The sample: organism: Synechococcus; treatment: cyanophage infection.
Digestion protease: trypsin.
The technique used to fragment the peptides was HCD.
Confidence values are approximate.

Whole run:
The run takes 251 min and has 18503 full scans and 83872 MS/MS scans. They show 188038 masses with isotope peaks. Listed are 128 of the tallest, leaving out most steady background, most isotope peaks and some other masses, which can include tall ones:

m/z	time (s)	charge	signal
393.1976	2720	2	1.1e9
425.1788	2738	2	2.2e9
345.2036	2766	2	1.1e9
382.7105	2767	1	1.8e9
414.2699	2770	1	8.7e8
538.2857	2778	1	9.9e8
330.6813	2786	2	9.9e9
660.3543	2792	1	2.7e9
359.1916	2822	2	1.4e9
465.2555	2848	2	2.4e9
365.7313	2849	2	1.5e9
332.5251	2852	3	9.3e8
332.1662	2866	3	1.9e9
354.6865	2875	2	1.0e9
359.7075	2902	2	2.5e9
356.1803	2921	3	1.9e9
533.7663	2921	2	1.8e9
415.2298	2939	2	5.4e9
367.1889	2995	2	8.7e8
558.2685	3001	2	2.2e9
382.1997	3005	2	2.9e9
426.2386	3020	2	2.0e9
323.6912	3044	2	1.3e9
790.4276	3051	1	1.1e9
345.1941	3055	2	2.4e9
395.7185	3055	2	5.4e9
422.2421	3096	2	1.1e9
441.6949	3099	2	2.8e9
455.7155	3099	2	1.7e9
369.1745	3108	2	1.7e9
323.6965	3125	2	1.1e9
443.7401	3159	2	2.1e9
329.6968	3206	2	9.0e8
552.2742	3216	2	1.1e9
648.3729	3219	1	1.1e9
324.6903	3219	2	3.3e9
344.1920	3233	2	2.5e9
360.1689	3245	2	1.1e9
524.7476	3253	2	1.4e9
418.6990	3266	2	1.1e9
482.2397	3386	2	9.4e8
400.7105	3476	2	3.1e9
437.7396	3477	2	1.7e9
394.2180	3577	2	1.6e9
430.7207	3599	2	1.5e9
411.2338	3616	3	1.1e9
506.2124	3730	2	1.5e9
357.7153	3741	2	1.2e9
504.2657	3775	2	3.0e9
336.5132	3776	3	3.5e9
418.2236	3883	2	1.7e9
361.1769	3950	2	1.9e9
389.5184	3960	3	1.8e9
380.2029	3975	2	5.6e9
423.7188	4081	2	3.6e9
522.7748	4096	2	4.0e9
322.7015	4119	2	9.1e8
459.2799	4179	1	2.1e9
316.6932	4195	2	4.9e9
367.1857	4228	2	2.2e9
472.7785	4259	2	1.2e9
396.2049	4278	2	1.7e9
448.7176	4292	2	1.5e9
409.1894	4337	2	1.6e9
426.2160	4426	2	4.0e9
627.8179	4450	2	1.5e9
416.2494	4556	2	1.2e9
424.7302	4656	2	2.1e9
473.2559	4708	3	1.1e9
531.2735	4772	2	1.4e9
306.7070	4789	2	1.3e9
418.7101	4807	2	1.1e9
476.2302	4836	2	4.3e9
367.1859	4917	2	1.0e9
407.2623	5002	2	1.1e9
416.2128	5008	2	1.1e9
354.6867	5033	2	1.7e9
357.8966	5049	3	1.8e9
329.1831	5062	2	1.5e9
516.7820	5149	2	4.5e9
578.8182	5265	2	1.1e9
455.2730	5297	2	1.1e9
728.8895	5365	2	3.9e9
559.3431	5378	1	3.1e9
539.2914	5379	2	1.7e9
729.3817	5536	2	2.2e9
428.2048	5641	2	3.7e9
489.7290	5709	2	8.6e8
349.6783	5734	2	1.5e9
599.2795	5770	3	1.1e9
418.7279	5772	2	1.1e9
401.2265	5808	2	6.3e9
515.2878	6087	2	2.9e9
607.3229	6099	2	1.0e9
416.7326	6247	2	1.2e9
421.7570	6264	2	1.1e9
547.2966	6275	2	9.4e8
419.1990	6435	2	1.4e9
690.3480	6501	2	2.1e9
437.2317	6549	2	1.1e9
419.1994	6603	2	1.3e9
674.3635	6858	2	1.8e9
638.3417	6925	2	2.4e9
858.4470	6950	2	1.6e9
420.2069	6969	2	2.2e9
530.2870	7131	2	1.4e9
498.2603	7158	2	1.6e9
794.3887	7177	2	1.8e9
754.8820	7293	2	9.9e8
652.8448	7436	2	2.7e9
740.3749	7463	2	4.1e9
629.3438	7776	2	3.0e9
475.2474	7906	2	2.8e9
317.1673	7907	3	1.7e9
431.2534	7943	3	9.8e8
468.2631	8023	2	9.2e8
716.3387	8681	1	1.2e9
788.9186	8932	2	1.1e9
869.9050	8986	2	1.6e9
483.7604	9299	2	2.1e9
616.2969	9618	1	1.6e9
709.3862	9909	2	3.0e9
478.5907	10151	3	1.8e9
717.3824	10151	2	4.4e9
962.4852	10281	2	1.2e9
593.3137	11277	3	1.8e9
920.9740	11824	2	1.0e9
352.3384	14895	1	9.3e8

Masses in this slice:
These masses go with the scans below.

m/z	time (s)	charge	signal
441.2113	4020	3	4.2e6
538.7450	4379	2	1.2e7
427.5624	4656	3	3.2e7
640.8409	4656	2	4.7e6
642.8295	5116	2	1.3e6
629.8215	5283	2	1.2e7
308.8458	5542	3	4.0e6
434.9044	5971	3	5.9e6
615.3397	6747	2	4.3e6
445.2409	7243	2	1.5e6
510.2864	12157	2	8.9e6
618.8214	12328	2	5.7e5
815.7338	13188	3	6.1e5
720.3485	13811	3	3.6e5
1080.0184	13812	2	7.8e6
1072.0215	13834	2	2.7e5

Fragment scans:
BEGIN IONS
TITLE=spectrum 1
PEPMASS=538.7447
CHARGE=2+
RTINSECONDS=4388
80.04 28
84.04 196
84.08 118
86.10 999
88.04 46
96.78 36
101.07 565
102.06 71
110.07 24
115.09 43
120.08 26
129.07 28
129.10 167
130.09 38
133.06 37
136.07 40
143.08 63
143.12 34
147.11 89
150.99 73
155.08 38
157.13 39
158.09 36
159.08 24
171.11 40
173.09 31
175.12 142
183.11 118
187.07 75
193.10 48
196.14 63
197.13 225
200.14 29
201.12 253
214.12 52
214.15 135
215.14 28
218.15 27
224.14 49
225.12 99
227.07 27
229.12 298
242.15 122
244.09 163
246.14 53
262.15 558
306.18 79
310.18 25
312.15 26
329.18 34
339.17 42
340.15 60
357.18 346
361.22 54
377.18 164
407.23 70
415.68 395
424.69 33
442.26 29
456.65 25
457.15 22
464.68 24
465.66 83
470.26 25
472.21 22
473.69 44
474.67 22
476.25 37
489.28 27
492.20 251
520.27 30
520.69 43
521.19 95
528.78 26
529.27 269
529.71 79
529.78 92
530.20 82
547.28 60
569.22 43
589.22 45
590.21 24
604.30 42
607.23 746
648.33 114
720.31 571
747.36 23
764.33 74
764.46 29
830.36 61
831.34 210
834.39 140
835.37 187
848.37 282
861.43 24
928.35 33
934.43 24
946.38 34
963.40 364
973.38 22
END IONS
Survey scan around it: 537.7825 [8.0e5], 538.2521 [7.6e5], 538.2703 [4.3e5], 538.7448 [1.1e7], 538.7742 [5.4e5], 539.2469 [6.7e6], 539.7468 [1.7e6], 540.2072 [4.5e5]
Peptide candidates:
- LDQLDDDSR [firm]
Labelled peaks: 175.12 = y1 +R, 262.15 = y2 +S, 377.18 = y3 +D, 492.20 = y4 +D, 607.23 = y5 +D, 720.31 = y6 +L, 848.37 = y7 +Q, 424.69 = y7^2, 963.40 = y8 +D, 229.12 = b2 +LD, 357.18 = b3 +Q, 470.26 = b4 +L, 158.09 = y1-NH3, 589.22 = y5-H2O, 590.21 = y5-NH3, 830.36 = y7-H2O, 831.34 = y7-NH3, 415.68 = y7-H2O^2, 946.38 = y8-NH3, 473.69 = y8-NH3^2, 339.17 = b3-H2O, 340.15 = b3-NH3, 201.12 = a2, 329.18 = a3, 442.26 = a4, 214.15 = internal QL-CO, 242.15 = internal QL, 244.09 = internal DQ, 472.21 = internal DQLD, 84.04 = imm Q-NH3, 86.10 = imm L/I, 88.04 = imm D, 101.07 = imm Q

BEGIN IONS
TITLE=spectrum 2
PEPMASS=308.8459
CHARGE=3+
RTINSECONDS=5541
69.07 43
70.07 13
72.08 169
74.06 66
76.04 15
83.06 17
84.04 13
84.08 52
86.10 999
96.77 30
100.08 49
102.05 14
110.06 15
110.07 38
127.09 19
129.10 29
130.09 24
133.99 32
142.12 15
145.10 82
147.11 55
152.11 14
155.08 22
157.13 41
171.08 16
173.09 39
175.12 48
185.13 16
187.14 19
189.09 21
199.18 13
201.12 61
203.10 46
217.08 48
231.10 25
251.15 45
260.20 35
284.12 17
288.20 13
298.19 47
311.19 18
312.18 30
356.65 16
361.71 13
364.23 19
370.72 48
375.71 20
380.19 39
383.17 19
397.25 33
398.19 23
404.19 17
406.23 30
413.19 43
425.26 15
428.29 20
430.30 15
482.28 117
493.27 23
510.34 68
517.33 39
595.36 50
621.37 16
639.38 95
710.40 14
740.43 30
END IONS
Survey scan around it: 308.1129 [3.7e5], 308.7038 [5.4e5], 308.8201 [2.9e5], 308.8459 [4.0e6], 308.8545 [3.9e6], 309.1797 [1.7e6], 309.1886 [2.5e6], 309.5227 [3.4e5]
Peptide candidates:
- LTDLGLHR [firm]
Labelled peaks: 175.12 = y1 +R, 312.18 = y2 +H, 425.26 = y3 +L, 482.28 = y4 +G, 595.36 = y5 +L, 298.19 = y5^2, 710.40 = y6 +D, 406.23 = y7^2 +T, 375.71 = b7^2, 187.14 = a2, 189.09 = internal TD-CO, 217.08 = internal TD, 251.15 = internal LH, 74.06 = imm T, 86.10 = imm L/I, 110.07 = imm H
Likely interfering peptide: IATELHLK, 3+, precursor 308.85. Ions: 147.11 = y1, 185.13 = b2, 260.20 = y2, 397.25 = y3, 510.34 = y4, 639.38 = y5, 740.43 = y6

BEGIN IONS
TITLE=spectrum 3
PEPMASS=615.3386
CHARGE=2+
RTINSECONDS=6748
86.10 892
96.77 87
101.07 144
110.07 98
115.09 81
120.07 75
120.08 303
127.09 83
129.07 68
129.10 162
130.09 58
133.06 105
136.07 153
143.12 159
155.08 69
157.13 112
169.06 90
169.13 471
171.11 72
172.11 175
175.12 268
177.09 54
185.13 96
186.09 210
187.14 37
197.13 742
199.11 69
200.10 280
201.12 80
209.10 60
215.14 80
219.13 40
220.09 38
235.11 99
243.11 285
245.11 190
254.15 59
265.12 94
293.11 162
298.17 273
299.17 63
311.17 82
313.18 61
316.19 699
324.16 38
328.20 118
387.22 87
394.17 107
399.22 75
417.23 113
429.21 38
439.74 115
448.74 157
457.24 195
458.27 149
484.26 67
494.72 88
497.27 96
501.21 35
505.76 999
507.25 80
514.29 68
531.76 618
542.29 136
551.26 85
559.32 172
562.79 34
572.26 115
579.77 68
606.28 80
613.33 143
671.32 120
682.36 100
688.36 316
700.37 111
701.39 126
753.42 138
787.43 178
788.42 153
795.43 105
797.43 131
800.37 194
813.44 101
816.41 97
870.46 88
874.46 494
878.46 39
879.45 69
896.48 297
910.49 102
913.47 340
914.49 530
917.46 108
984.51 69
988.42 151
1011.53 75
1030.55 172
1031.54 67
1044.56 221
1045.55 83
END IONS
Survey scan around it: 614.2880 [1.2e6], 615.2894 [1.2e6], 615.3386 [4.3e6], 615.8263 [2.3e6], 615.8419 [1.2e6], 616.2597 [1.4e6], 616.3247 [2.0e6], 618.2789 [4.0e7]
Peptide candidates:
- EGGK[Carbamidomethyl]IASITPVT [tentative]
- [Carbamidomethyl]-EGGKIASITPVT [speculative]
Labelled peaks (first sequence): 120.07 = y1 +T, 219.13 = y2 +V, 316.19 = y3 +P, 417.23 = y4 +T, 429.21 = b4, 542.29 = b5 +I, 613.33 = b6 +A, 700.37 = b7 +S, 813.44 = b8 +I, 914.49 = b9 +T, 1011.53 = b10 +P, 201.12 = y2-H2O, 298.17 = y3-H2O, 399.22 = y4-H2O, 169.06 = b2-H2O, 682.36 = b7-H2O, 795.43 = b8-H2O, 896.48 = b9-H2O, 448.74 = b9-H2O^2, 497.27 = b10-H2O^2, 514.29 = a5, 86.10 = imm L/I

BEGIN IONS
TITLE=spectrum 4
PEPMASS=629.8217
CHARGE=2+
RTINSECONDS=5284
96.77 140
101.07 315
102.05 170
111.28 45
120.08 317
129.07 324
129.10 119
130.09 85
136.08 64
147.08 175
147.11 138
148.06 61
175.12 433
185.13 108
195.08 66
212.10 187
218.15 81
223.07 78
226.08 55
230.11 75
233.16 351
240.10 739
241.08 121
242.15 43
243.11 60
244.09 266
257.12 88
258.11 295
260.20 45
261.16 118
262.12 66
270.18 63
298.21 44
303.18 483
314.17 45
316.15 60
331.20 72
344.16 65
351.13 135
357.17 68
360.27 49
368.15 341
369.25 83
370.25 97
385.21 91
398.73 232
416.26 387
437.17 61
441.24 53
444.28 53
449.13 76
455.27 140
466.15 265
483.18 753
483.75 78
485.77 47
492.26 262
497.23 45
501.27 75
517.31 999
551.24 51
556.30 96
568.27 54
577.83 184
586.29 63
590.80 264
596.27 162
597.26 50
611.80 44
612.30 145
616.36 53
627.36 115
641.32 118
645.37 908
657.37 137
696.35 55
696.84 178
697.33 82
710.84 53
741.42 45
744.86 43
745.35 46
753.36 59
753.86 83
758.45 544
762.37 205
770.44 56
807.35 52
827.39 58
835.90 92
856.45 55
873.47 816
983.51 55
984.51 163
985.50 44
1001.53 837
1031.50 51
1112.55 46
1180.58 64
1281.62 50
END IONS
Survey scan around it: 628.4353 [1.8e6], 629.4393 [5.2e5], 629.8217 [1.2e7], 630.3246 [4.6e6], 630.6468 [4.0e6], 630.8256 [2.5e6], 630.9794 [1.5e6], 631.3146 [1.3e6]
Peptide candidates:
- EQQDLQTLQR [firm]
Labelled peaks: 175.12 = y1 +R, 303.18 = y2 +Q, 416.26 = y3 +L, 517.31 = y4 +T, 645.37 = y5 +Q, 758.45 = y6 +L, 873.47 = y7 +D, 1001.53 = y8 +Q, 501.27 = y8^2, 258.11 = b2 +EQ, 627.36 = y5-H2O, 741.42 = y6-NH3, 856.45 = y7-NH3, 984.51 = y8-NH3, 492.26 = y8-H2O^2, 556.30 = y9-H2O^2, 240.10 = b2-H2O, 241.08 = b2-NH3, 368.15 = b3-H2O, 483.18 = b4-H2O, 596.27 = b5-H2O, 102.05 = a1, 230.11 = a2, 242.15 = internal LQ, 244.09 = internal QD, 257.12 = internal QQ, 357.17 = internal QDL, 101.07 = imm Q

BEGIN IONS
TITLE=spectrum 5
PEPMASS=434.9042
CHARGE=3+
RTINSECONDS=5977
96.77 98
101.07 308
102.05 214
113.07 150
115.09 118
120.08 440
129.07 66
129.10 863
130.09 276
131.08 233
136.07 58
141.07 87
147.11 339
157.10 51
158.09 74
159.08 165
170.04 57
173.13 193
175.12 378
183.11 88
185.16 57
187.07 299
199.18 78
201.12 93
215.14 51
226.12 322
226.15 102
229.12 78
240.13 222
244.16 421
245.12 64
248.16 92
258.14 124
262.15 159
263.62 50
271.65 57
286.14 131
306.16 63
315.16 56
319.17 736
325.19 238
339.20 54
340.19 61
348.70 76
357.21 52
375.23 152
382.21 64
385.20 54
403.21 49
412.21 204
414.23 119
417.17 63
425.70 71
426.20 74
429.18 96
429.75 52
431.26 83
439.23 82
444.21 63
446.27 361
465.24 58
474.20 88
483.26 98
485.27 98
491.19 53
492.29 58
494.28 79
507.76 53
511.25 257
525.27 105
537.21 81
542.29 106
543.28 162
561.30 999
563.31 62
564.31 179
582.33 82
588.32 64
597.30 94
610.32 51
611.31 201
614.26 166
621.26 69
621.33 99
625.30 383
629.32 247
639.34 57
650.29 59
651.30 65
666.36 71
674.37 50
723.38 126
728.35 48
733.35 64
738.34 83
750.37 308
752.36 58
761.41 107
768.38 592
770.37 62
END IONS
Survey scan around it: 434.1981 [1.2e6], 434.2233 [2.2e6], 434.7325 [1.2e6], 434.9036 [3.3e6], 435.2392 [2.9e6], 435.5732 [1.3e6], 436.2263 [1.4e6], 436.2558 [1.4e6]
Peptide candidates:
- KEGVQSIDALSR [firm]
Labelled peaks: 175.12 = y1 +R, 262.15 = y2 +S, 375.23 = y3 +L, 446.27 = y4 +A, 561.30 = y5 +D, 761.41 = y7 +SI, 258.14 = b2 +KE, 315.16 = b3 +G, 414.23 = b4 +V, 542.29 = b5 +Q, 271.65 = b5^2, 629.32 = b6 +S, 158.09 = y1-NH3, 245.12 = y2-NH3, 543.28 = y5-H2O, 240.13 = b2-H2O, 525.27 = b5-NH3, 611.31 = b6-H2O, 306.16 = b6-H2O^2, 286.14 = internal EGV, 444.21 = internal QSID, 101.07 = imm Q, 102.05 = imm E

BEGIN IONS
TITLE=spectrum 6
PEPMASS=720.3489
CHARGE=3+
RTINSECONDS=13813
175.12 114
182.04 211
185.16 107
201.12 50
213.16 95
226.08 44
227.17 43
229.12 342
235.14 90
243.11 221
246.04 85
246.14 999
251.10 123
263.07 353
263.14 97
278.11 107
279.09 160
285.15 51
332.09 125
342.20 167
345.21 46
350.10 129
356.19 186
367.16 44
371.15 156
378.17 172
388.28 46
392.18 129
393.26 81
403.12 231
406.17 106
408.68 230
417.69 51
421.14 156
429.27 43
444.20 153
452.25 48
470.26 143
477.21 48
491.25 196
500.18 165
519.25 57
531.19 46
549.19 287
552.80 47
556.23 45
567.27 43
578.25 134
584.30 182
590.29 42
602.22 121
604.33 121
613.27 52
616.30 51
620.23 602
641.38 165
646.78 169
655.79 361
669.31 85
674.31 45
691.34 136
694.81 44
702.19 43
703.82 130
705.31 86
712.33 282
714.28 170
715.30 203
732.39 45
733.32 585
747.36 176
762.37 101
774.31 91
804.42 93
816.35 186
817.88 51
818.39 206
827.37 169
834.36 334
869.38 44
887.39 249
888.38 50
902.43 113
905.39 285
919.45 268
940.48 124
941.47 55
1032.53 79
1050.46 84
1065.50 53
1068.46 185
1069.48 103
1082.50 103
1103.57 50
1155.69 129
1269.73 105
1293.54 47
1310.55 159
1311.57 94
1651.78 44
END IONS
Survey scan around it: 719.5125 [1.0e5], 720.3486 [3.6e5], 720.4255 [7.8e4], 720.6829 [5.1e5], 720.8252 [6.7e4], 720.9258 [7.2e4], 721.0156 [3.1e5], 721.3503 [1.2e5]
Peptide candidates:
- DM[Oxidation]SAQALTAYNQLLDYVIN [firm]
Labelled peaks: 246.14 = y2 +IN, 345.21 = y3 +V, 263.07 = b2 +DM[Oxidation], 350.10 = b3 +S, 421.14 = b4 +A, 549.19 = b5 +Q, 620.23 = b6 +A, 733.32 = b7 +L, 834.36 = b8 +T, 905.39 = b9 +A, 1068.46 = b10 +Y, 1310.55 = b12 +NQ, 229.12 = y2-NH3, 491.25 = y4-NH3, 332.09 = b3-H2O, 403.12 = b4-H2O, 531.19 = b5-H2O, 556.23 = b6-CH4SO, 602.22 = b6-H2O, 669.31 = b7-CH4SO, 715.30 = b7-H2O, 816.35 = b8-H2O, 887.39 = b9-H2O, 888.38 = b9-NH3, 1050.46 = b10-H2O, 1293.54 = b12-NH3, 185.16 = internal VI-CO, 213.16 = internal VI, 227.17 = internal LL, 235.14 = internal YV-CO, 243.11 = internal NQ, 251.10 = internal DY-CO, 263.14 = internal YV, 278.11 = internal YN, 279.09 = internal DY, 342.20 = internal LLD, 356.19 = internal NQL, 378.17 = internal DYV, 392.18 = internal LDY, 406.17 = internal YNQ, 470.26 = internal QLLD, 477.21 = internal AYNQ, 519.25 = internal YNQL

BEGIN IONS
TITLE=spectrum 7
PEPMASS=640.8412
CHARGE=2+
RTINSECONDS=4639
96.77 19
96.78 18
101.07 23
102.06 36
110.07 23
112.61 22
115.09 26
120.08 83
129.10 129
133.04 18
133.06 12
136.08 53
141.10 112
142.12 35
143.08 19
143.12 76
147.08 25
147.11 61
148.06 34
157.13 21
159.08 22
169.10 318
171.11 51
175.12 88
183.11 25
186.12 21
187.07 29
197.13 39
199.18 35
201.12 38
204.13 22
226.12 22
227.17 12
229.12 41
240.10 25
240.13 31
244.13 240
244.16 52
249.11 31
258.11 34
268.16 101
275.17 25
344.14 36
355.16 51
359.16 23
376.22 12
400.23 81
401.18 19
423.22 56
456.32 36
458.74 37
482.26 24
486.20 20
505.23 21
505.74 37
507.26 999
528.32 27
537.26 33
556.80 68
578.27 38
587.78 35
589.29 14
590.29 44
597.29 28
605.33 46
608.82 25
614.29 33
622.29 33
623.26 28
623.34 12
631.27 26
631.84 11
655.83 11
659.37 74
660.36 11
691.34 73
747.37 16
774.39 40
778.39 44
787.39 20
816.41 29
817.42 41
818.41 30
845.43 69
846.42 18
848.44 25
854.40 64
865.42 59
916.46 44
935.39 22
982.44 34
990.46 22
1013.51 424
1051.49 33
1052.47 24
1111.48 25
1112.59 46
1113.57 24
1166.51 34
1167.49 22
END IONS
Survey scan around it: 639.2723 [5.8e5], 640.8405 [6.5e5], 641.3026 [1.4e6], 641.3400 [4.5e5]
Peptide candidates:
- APVPAADMKPGAR [firm]
Labelled peaks: 175.12 = y1 +R, 400.23 = y4 +PGA, 528.32 = y5 +K, 659.37 = y6 +M, 774.39 = y7 +D, 845.43 = y8 +A, 423.22 = y8^2, 916.46 = y9 +A, 458.74 = y9^2, 1013.51 = y10 +P, 507.26 = y10^2, 1112.59 = y11 +V, 556.80 = y11^2, 605.33 = y12^2 +P, 169.10 = b2 +AP, 268.16 = b3 +V, 141.10 = a2, 631.84 = parent-H2O^2, 115.09 = internal AA-CO, 143.08 = internal AA, 159.08 = internal AD-CO, 187.07 = internal AD, 197.13 = internal PV, 226.12 = internal PGA, 240.13 = internal PAA, 258.11 = internal AAD, 355.16 = internal PAAD, 486.20 = internal PAADM

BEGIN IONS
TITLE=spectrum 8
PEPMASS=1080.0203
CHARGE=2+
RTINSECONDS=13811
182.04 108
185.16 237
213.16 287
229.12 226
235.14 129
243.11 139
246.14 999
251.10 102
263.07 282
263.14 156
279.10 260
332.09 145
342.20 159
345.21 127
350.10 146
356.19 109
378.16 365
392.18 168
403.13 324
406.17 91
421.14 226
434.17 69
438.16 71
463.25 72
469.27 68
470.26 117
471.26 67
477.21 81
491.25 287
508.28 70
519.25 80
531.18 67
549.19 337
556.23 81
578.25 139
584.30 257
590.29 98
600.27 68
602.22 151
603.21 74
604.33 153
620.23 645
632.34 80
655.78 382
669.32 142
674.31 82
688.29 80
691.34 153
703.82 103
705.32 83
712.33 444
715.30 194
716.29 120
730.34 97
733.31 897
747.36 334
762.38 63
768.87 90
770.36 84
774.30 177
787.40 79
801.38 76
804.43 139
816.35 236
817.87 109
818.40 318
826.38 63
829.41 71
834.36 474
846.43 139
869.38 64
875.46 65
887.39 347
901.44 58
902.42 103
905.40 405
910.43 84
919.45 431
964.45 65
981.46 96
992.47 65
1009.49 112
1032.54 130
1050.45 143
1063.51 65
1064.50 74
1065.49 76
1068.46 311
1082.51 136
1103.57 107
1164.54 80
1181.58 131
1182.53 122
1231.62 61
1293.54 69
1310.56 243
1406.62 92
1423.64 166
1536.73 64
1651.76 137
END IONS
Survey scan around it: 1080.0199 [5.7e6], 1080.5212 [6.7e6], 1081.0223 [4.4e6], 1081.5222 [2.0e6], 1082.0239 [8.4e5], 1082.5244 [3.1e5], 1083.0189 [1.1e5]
The same neutral mass as scan 6, at another charge and at about the same time. Recurring here: scan 6's b6, b7, b8, b9, b10, b12, y2 and y3.
Peptide candidates:
- DM[Oxidation]SAQALTAYNQLLDYVIN [firm]
Labelled peaks: 246.14 = y2 +IN, 345.21 = y3 +V, 508.28 = y4 +Y, 263.07 = b2 +DM[Oxidation], 350.10 = b3 +S, 421.14 = b4 +A, 549.19 = b5 +Q, 620.23 = b6 +A, 733.31 = b7 +L, 834.36 = b8 +T, 905.40 = b9 +A, 1068.46 = b10 +Y, 1310.56 = b12 +NQ, 1423.64 = b13 +L, 1536.73 = b14 +L, 1651.76 = b15 +D, 229.12 = y2-NH3, 491.25 = y4-NH3, 332.09 = b3-H2O, 403.13 = b4-H2O, 531.18 = b5-H2O, 556.23 = b6-CH4SO, 602.22 = b6-H2O, 603.21 = b6-NH3, 669.32 = b7-CH4SO, 715.30 = b7-H2O, 716.29 = b7-NH3, 770.36 = b8-CH4SO, 816.35 = b8-H2O, 887.39 = b9-H2O, 1050.45 = b10-H2O, 1293.54 = b12-NH3, 1406.62 = b13-NH3, 705.32 = a7, 185.16 = internal VI-CO, 213.16 = internal VI, 235.14 = internal YV-CO, 243.11 = internal NQ, 251.10 = internal DY-CO, 263.14 = internal YV, 279.10 = internal DY, 342.20 = internal LLD, 356.19 = internal NQL, 378.16 = internal DYV, 392.18 = internal LDY, 406.17 = internal YNQ, 434.17 = internal M[Oxidation]SAQ, 469.27 = internal NQLL, 470.26 = internal QLLD, 477.21 = internal AYNQ, 519.25 = internal YNQL

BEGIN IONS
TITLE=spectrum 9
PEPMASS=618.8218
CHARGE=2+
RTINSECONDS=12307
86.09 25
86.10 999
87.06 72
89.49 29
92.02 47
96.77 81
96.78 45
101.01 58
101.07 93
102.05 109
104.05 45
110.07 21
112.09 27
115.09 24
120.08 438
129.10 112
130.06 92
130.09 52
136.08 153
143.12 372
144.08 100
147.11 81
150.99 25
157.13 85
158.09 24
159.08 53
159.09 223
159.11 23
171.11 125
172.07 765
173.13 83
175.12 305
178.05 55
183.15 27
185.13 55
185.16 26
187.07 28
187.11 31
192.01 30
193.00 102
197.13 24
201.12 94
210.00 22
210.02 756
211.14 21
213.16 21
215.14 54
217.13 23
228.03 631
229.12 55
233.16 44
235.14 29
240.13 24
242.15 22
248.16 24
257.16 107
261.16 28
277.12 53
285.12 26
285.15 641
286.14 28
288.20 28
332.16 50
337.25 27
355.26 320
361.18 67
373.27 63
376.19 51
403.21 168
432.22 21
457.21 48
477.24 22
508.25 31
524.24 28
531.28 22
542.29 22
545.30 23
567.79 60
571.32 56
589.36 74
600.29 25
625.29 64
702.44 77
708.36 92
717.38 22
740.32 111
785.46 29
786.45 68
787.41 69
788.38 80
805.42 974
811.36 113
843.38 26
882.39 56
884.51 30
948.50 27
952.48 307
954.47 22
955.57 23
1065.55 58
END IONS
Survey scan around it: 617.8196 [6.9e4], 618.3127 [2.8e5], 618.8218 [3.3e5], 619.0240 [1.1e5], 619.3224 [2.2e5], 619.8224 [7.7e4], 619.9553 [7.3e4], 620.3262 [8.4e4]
Peptide candidates:
- [Carbamidomethyl]-GGLFPSLFADR [fair]
Labelled peaks: 175.12 = y1 +R, 361.18 = y3 +AD, 508.25 = y4 +F, 708.36 = y6 +SL, 805.42 = y7 +P, 403.21 = y7^2, 952.48 = y8 +F, 172.07 = b2 +[Carbamidomethyl]-GG, 285.15 = b3 +L, 432.22 = b4 +F, 158.09 = y1-NH3, 787.41 = y7-H2O, 87.06 = a1, 144.08 = a2, 257.16 = a3, 143.12 = internal GL-CO, 159.08 = internal AD-CO, 171.11 = internal GL, 173.13 = internal SL-CO, 187.07 = internal AD, 201.12 = internal SL, 233.16 = internal LF-CO, 261.16 = internal LF, 332.16 = internal FPS, 86.10 = imm L/I, 112.09 = imm R-NH3, 120.08 = imm F

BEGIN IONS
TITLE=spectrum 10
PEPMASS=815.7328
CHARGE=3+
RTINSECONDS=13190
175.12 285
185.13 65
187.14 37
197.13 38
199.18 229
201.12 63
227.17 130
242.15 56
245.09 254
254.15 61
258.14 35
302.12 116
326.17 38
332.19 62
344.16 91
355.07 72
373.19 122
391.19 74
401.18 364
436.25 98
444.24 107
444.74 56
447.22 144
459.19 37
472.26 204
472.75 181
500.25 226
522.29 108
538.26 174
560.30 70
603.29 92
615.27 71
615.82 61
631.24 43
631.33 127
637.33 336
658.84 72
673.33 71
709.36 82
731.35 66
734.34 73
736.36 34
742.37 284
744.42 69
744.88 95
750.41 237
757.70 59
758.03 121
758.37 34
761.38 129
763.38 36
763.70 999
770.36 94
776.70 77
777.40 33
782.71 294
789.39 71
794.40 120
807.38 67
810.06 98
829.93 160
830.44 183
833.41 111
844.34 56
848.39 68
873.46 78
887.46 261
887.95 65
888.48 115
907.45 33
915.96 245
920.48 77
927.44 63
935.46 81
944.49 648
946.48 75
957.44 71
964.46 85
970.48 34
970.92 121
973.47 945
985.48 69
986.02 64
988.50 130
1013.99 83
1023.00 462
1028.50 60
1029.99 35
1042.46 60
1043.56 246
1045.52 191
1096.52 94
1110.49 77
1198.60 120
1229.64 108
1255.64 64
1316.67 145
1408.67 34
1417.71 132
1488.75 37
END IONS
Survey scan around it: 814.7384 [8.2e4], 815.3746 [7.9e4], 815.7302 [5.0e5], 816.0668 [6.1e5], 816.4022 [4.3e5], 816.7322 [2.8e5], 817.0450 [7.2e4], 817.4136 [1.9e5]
Peptide candidates: unknown

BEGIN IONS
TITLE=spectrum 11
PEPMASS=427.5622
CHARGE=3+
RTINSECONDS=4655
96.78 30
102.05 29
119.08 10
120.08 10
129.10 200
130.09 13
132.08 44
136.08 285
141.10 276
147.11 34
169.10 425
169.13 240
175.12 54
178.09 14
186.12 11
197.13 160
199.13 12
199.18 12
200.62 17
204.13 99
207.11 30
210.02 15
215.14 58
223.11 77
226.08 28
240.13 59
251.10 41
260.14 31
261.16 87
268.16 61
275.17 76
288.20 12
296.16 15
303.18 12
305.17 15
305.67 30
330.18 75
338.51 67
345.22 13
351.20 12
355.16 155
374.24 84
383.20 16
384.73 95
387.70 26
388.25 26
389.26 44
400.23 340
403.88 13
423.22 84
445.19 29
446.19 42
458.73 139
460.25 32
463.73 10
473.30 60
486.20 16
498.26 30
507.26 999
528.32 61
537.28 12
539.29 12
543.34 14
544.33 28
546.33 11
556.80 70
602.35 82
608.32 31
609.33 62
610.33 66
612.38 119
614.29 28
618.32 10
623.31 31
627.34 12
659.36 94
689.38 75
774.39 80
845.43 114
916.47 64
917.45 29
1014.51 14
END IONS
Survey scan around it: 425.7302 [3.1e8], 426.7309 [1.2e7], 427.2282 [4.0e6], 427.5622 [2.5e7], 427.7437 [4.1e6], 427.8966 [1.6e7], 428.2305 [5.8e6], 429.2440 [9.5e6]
Same neutral mass as scan 7, in a different charge state and at about the same time. Shared peaks include that scan's y6, y7, y8, y8^2, y9, y9^2, y10^2 and y11^2.
Peptide candidates:
- APVPAADMKPGAR [firm]
Labelled peaks: 175.12 = y1 +R, 303.18 = y3 +GA, 400.23 = y4 +P, 200.62 = y4^2, 528.32 = y5 +K, 659.36 = y6 +M, 330.18 = y6^2, 774.39 = y7 +D, 387.70 = y7^2, 845.43 = y8 +A, 423.22 = y8^2, 916.47 = y9 +A, 458.73 = y9^2, 507.26 = y10^2 +P, 338.51 = y10^3, 556.80 = y11^2 +V, 403.88 = y12^3 +P, 169.10 = b2 +AP, 268.16 = b3 +V, 383.20 = y4-NH3, 498.26 = y10-H2O^2, 141.10 = a2, 169.13 = internal PV-CO, 197.13 = internal PV, 240.13 = internal PAA, 260.14 = internal MK, 355.16 = internal PAAD, 486.20 = internal PAADM, 614.29 = internal PAADMK

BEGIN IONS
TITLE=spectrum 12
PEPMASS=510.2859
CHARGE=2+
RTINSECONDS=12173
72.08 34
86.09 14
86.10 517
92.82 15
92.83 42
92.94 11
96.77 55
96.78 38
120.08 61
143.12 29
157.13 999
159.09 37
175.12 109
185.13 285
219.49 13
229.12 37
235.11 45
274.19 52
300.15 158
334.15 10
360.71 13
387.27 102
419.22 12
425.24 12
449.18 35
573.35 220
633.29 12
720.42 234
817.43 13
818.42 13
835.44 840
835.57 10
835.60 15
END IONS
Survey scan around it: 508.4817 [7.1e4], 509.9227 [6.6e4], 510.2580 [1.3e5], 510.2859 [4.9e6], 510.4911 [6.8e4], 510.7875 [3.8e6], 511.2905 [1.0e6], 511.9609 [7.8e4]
Peptide candidates:
- AIDFWLVR [firm]
Labelled peaks: 175.12 = y1 +R, 274.19 = y2 +V, 387.27 = y3 +L, 573.35 = y4 +W, 720.42 = y5 +F, 360.71 = y5^2, 835.44 = y6 +D, 185.13 = b2 +AI, 300.15 = b3 +D, 633.29 = b5 +FW, 817.43 = y6-H2O, 818.42 = y6-NH3, 157.13 = a2, 229.12 = internal ID, 334.15 = internal FW, 449.18 = internal DFW, 72.08 = imm V, 86.10 = imm L/I, 120.08 = imm F, 159.09 = imm W

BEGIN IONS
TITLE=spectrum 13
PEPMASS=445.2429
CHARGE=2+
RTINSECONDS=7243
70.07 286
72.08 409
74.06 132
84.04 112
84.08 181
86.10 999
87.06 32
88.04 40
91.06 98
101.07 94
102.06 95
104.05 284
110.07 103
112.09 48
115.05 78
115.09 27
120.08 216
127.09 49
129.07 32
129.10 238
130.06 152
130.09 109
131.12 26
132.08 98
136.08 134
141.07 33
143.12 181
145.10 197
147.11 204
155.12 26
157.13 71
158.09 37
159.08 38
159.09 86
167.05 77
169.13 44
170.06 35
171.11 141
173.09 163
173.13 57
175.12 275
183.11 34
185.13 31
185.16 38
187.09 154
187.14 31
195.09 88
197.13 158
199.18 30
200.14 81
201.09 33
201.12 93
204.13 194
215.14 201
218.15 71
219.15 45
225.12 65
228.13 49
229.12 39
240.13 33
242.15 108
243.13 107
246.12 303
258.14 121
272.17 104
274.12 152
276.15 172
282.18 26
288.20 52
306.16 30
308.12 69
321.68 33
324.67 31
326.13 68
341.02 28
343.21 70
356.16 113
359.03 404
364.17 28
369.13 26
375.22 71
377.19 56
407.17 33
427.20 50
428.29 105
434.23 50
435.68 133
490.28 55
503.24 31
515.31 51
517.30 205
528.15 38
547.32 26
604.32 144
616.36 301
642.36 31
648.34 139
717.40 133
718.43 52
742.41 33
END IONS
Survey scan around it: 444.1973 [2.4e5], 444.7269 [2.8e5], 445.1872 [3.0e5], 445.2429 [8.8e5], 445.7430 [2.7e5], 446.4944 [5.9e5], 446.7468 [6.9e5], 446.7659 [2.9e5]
Peptide candidates:
- SWTSPLAK [firm]
Labelled peaks: 147.11 = y1 +K, 218.15 = y2 +A, 428.29 = y4 +PL, 515.31 = y5 +S, 616.36 = y6 +T, 274.12 = b2 +SW, 129.10 = y1-H2O, 130.09 = y1-NH3, 200.14 = y2-H2O, 201.12 = y2-NH3, 246.12 = a2, 282.18 = internal PLA, 70.07 = imm P, 74.06 = imm T, 84.08 = imm K-NH3, 86.10 = imm L/I, 159.09 = imm W

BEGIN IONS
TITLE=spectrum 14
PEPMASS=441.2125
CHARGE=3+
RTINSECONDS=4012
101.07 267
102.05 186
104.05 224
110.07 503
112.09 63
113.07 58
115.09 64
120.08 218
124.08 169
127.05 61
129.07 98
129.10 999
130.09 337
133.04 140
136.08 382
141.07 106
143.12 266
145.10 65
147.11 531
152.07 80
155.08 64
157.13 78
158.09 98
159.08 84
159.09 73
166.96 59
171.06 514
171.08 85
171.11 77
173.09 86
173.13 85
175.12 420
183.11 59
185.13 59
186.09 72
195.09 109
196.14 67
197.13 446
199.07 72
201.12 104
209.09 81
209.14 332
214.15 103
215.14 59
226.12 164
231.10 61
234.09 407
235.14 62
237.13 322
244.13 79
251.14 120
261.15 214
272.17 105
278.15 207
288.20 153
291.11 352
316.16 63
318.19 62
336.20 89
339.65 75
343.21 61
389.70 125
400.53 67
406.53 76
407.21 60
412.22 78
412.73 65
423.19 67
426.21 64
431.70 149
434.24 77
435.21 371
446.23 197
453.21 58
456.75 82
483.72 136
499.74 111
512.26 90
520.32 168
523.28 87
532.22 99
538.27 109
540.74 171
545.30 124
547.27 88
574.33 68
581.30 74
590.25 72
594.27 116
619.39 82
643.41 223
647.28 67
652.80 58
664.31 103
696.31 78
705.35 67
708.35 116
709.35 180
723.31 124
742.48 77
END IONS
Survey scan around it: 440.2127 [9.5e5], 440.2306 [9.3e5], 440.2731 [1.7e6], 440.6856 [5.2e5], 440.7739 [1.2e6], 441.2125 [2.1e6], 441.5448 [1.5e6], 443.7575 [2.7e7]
Peptide candidates:
- QLNDKEC[Carbamidomethyl]GVMK [firm]
Labelled peaks: 147.11 = y1 +K, 278.15 = y2 +M, 434.24 = y4 +GV, 594.27 = y5 +C[Carbamidomethyl], 723.31 = y6 +E, 426.21 = y7^2 +K, 483.72 = y8^2 +D, 540.74 = y9^2 +N, 129.10 = y1-H2O, 130.09 = y1-NH3, 532.22 = y9-NH3^2, 453.21 = b4-H2O, 581.30 = b5-H2O, 101.07 = a1, 214.15 = a2, 435.21 = parent-H2O^3, 102.05 = imm E, 104.05 = imm M, 133.04 = imm C(cam)

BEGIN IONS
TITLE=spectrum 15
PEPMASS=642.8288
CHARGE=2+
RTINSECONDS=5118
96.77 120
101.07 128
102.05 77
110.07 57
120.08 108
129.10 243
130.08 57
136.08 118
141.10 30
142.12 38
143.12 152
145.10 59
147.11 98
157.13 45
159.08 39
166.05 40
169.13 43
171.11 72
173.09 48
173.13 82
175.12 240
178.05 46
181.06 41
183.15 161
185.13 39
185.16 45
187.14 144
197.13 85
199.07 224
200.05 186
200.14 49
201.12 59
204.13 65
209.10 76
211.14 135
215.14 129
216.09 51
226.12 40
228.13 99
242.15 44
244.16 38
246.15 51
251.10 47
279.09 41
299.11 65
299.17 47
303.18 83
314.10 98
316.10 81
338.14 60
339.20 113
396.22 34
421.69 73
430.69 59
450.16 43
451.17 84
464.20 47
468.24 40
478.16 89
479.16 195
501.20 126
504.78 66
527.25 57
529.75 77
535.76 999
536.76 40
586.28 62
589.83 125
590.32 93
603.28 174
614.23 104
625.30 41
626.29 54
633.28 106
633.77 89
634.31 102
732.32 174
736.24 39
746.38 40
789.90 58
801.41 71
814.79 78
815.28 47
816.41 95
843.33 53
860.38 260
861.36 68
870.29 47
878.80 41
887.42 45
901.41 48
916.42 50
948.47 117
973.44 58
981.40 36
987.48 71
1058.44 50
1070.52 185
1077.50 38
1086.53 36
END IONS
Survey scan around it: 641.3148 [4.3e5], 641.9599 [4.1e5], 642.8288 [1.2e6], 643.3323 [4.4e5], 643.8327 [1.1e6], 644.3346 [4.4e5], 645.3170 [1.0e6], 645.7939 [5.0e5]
Peptide candidates: unknown

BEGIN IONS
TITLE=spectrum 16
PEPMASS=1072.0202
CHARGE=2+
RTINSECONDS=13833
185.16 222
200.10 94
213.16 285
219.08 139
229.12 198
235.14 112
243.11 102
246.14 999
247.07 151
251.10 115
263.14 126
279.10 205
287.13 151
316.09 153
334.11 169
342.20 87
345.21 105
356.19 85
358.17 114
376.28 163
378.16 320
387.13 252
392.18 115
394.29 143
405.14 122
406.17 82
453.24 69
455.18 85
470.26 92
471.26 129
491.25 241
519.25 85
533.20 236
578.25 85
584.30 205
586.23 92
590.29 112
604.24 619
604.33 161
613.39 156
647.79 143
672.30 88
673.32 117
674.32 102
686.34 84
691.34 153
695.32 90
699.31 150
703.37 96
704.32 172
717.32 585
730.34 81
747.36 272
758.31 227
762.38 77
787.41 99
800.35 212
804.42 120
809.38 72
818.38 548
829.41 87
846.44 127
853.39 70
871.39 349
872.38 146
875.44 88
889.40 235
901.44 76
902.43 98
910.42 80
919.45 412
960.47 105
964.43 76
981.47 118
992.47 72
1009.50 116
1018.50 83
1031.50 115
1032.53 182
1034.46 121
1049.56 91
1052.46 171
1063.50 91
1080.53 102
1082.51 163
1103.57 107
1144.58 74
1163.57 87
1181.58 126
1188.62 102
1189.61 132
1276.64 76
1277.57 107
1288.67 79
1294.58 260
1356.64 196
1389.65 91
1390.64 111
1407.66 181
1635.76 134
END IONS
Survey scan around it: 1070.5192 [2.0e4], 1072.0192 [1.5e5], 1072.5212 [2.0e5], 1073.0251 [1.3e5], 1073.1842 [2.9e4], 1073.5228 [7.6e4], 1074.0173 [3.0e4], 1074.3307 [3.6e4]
Against scan 6, this peptide measures about 16.00 Da lighter. Shared peaks include scan 6's y2 and y3. Shifted by that mass: scan 6's b2 to 247.07, b3 to 334.11, b4 to 405.14, b5 to 533.20, b6 to 604.24.
Peptide candidates:
- DMSAQALTAYNQLLDYVIN [firm]
Labelled peaks: 246.14 = y2 +IN, 345.21 = y3 +V, 247.07 = b2 +DM, 334.11 = b3 +S, 405.14 = b4 +A, 533.20 = b5 +Q, 604.24 = b6 +A, 717.32 = b7 +L, 889.40 = b9 +TA, 1052.46 = b10 +Y, 1294.58 = b12 +NQ, 1407.66 = b13 +L, 1635.76 = b15 +LD, 229.12 = y2-NH3, 491.25 = y4-NH3, 316.09 = b3-H2O, 387.13 = b4-H2O, 586.23 = b6-H2O, 699.31 = b7-H2O, 800.35 = b8-H2O, 871.39 = b9-H2O, 872.38 = b9-NH3, 1034.46 = b10-H2O, 1389.65 = b13-H2O, 219.08 = a2, 1063.50 = parent-NH3^2, 185.16 = internal VI-CO, 200.10 = internal AQ, 213.16 = internal VI, 235.14 = internal YV-CO, 243.11 = internal NQ, 251.10 = internal DY-CO, 263.14 = internal YV, 279.10 = internal DY, 287.13 = internal SAQ, 342.20 = internal LLD, 356.19 = internal NQL, 358.17 = internal SAQA, 378.16 = internal DYV, 392.18 = internal LDY, 406.17 = internal YNQ, 470.26 = internal QLLD, 519.25 = internal YNQL, 1390.64 = b13-H2O iso1

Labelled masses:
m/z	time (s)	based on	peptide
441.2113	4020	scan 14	QLNDKEC[Carbamidomethyl]GVMK
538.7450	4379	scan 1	LDQLDDDSR
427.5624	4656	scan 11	APVPAADMKPGAR
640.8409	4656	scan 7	APVPAADMKPGAR
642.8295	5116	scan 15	unlabelled
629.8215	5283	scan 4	EQQDLQTLQR
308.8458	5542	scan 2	LTDLGLHR
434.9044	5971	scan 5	KEGVQSIDALSR
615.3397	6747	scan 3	EGGK[Carbamidomethyl]IASITPVT (uncertain)
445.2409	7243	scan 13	SWTSPLAK
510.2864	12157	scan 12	AIDFWLVR
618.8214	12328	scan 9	[Carbamidomethyl]-GGLFPSLFADR (uncertain)
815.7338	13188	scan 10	unlabelled
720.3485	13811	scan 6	DM[Oxidation]SAQALTAYNQLLDYVIN
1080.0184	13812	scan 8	DM[Oxidation]SAQALTAYNQLLDYVIN
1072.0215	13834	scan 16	DMSAQALTAYNQLLDYVIN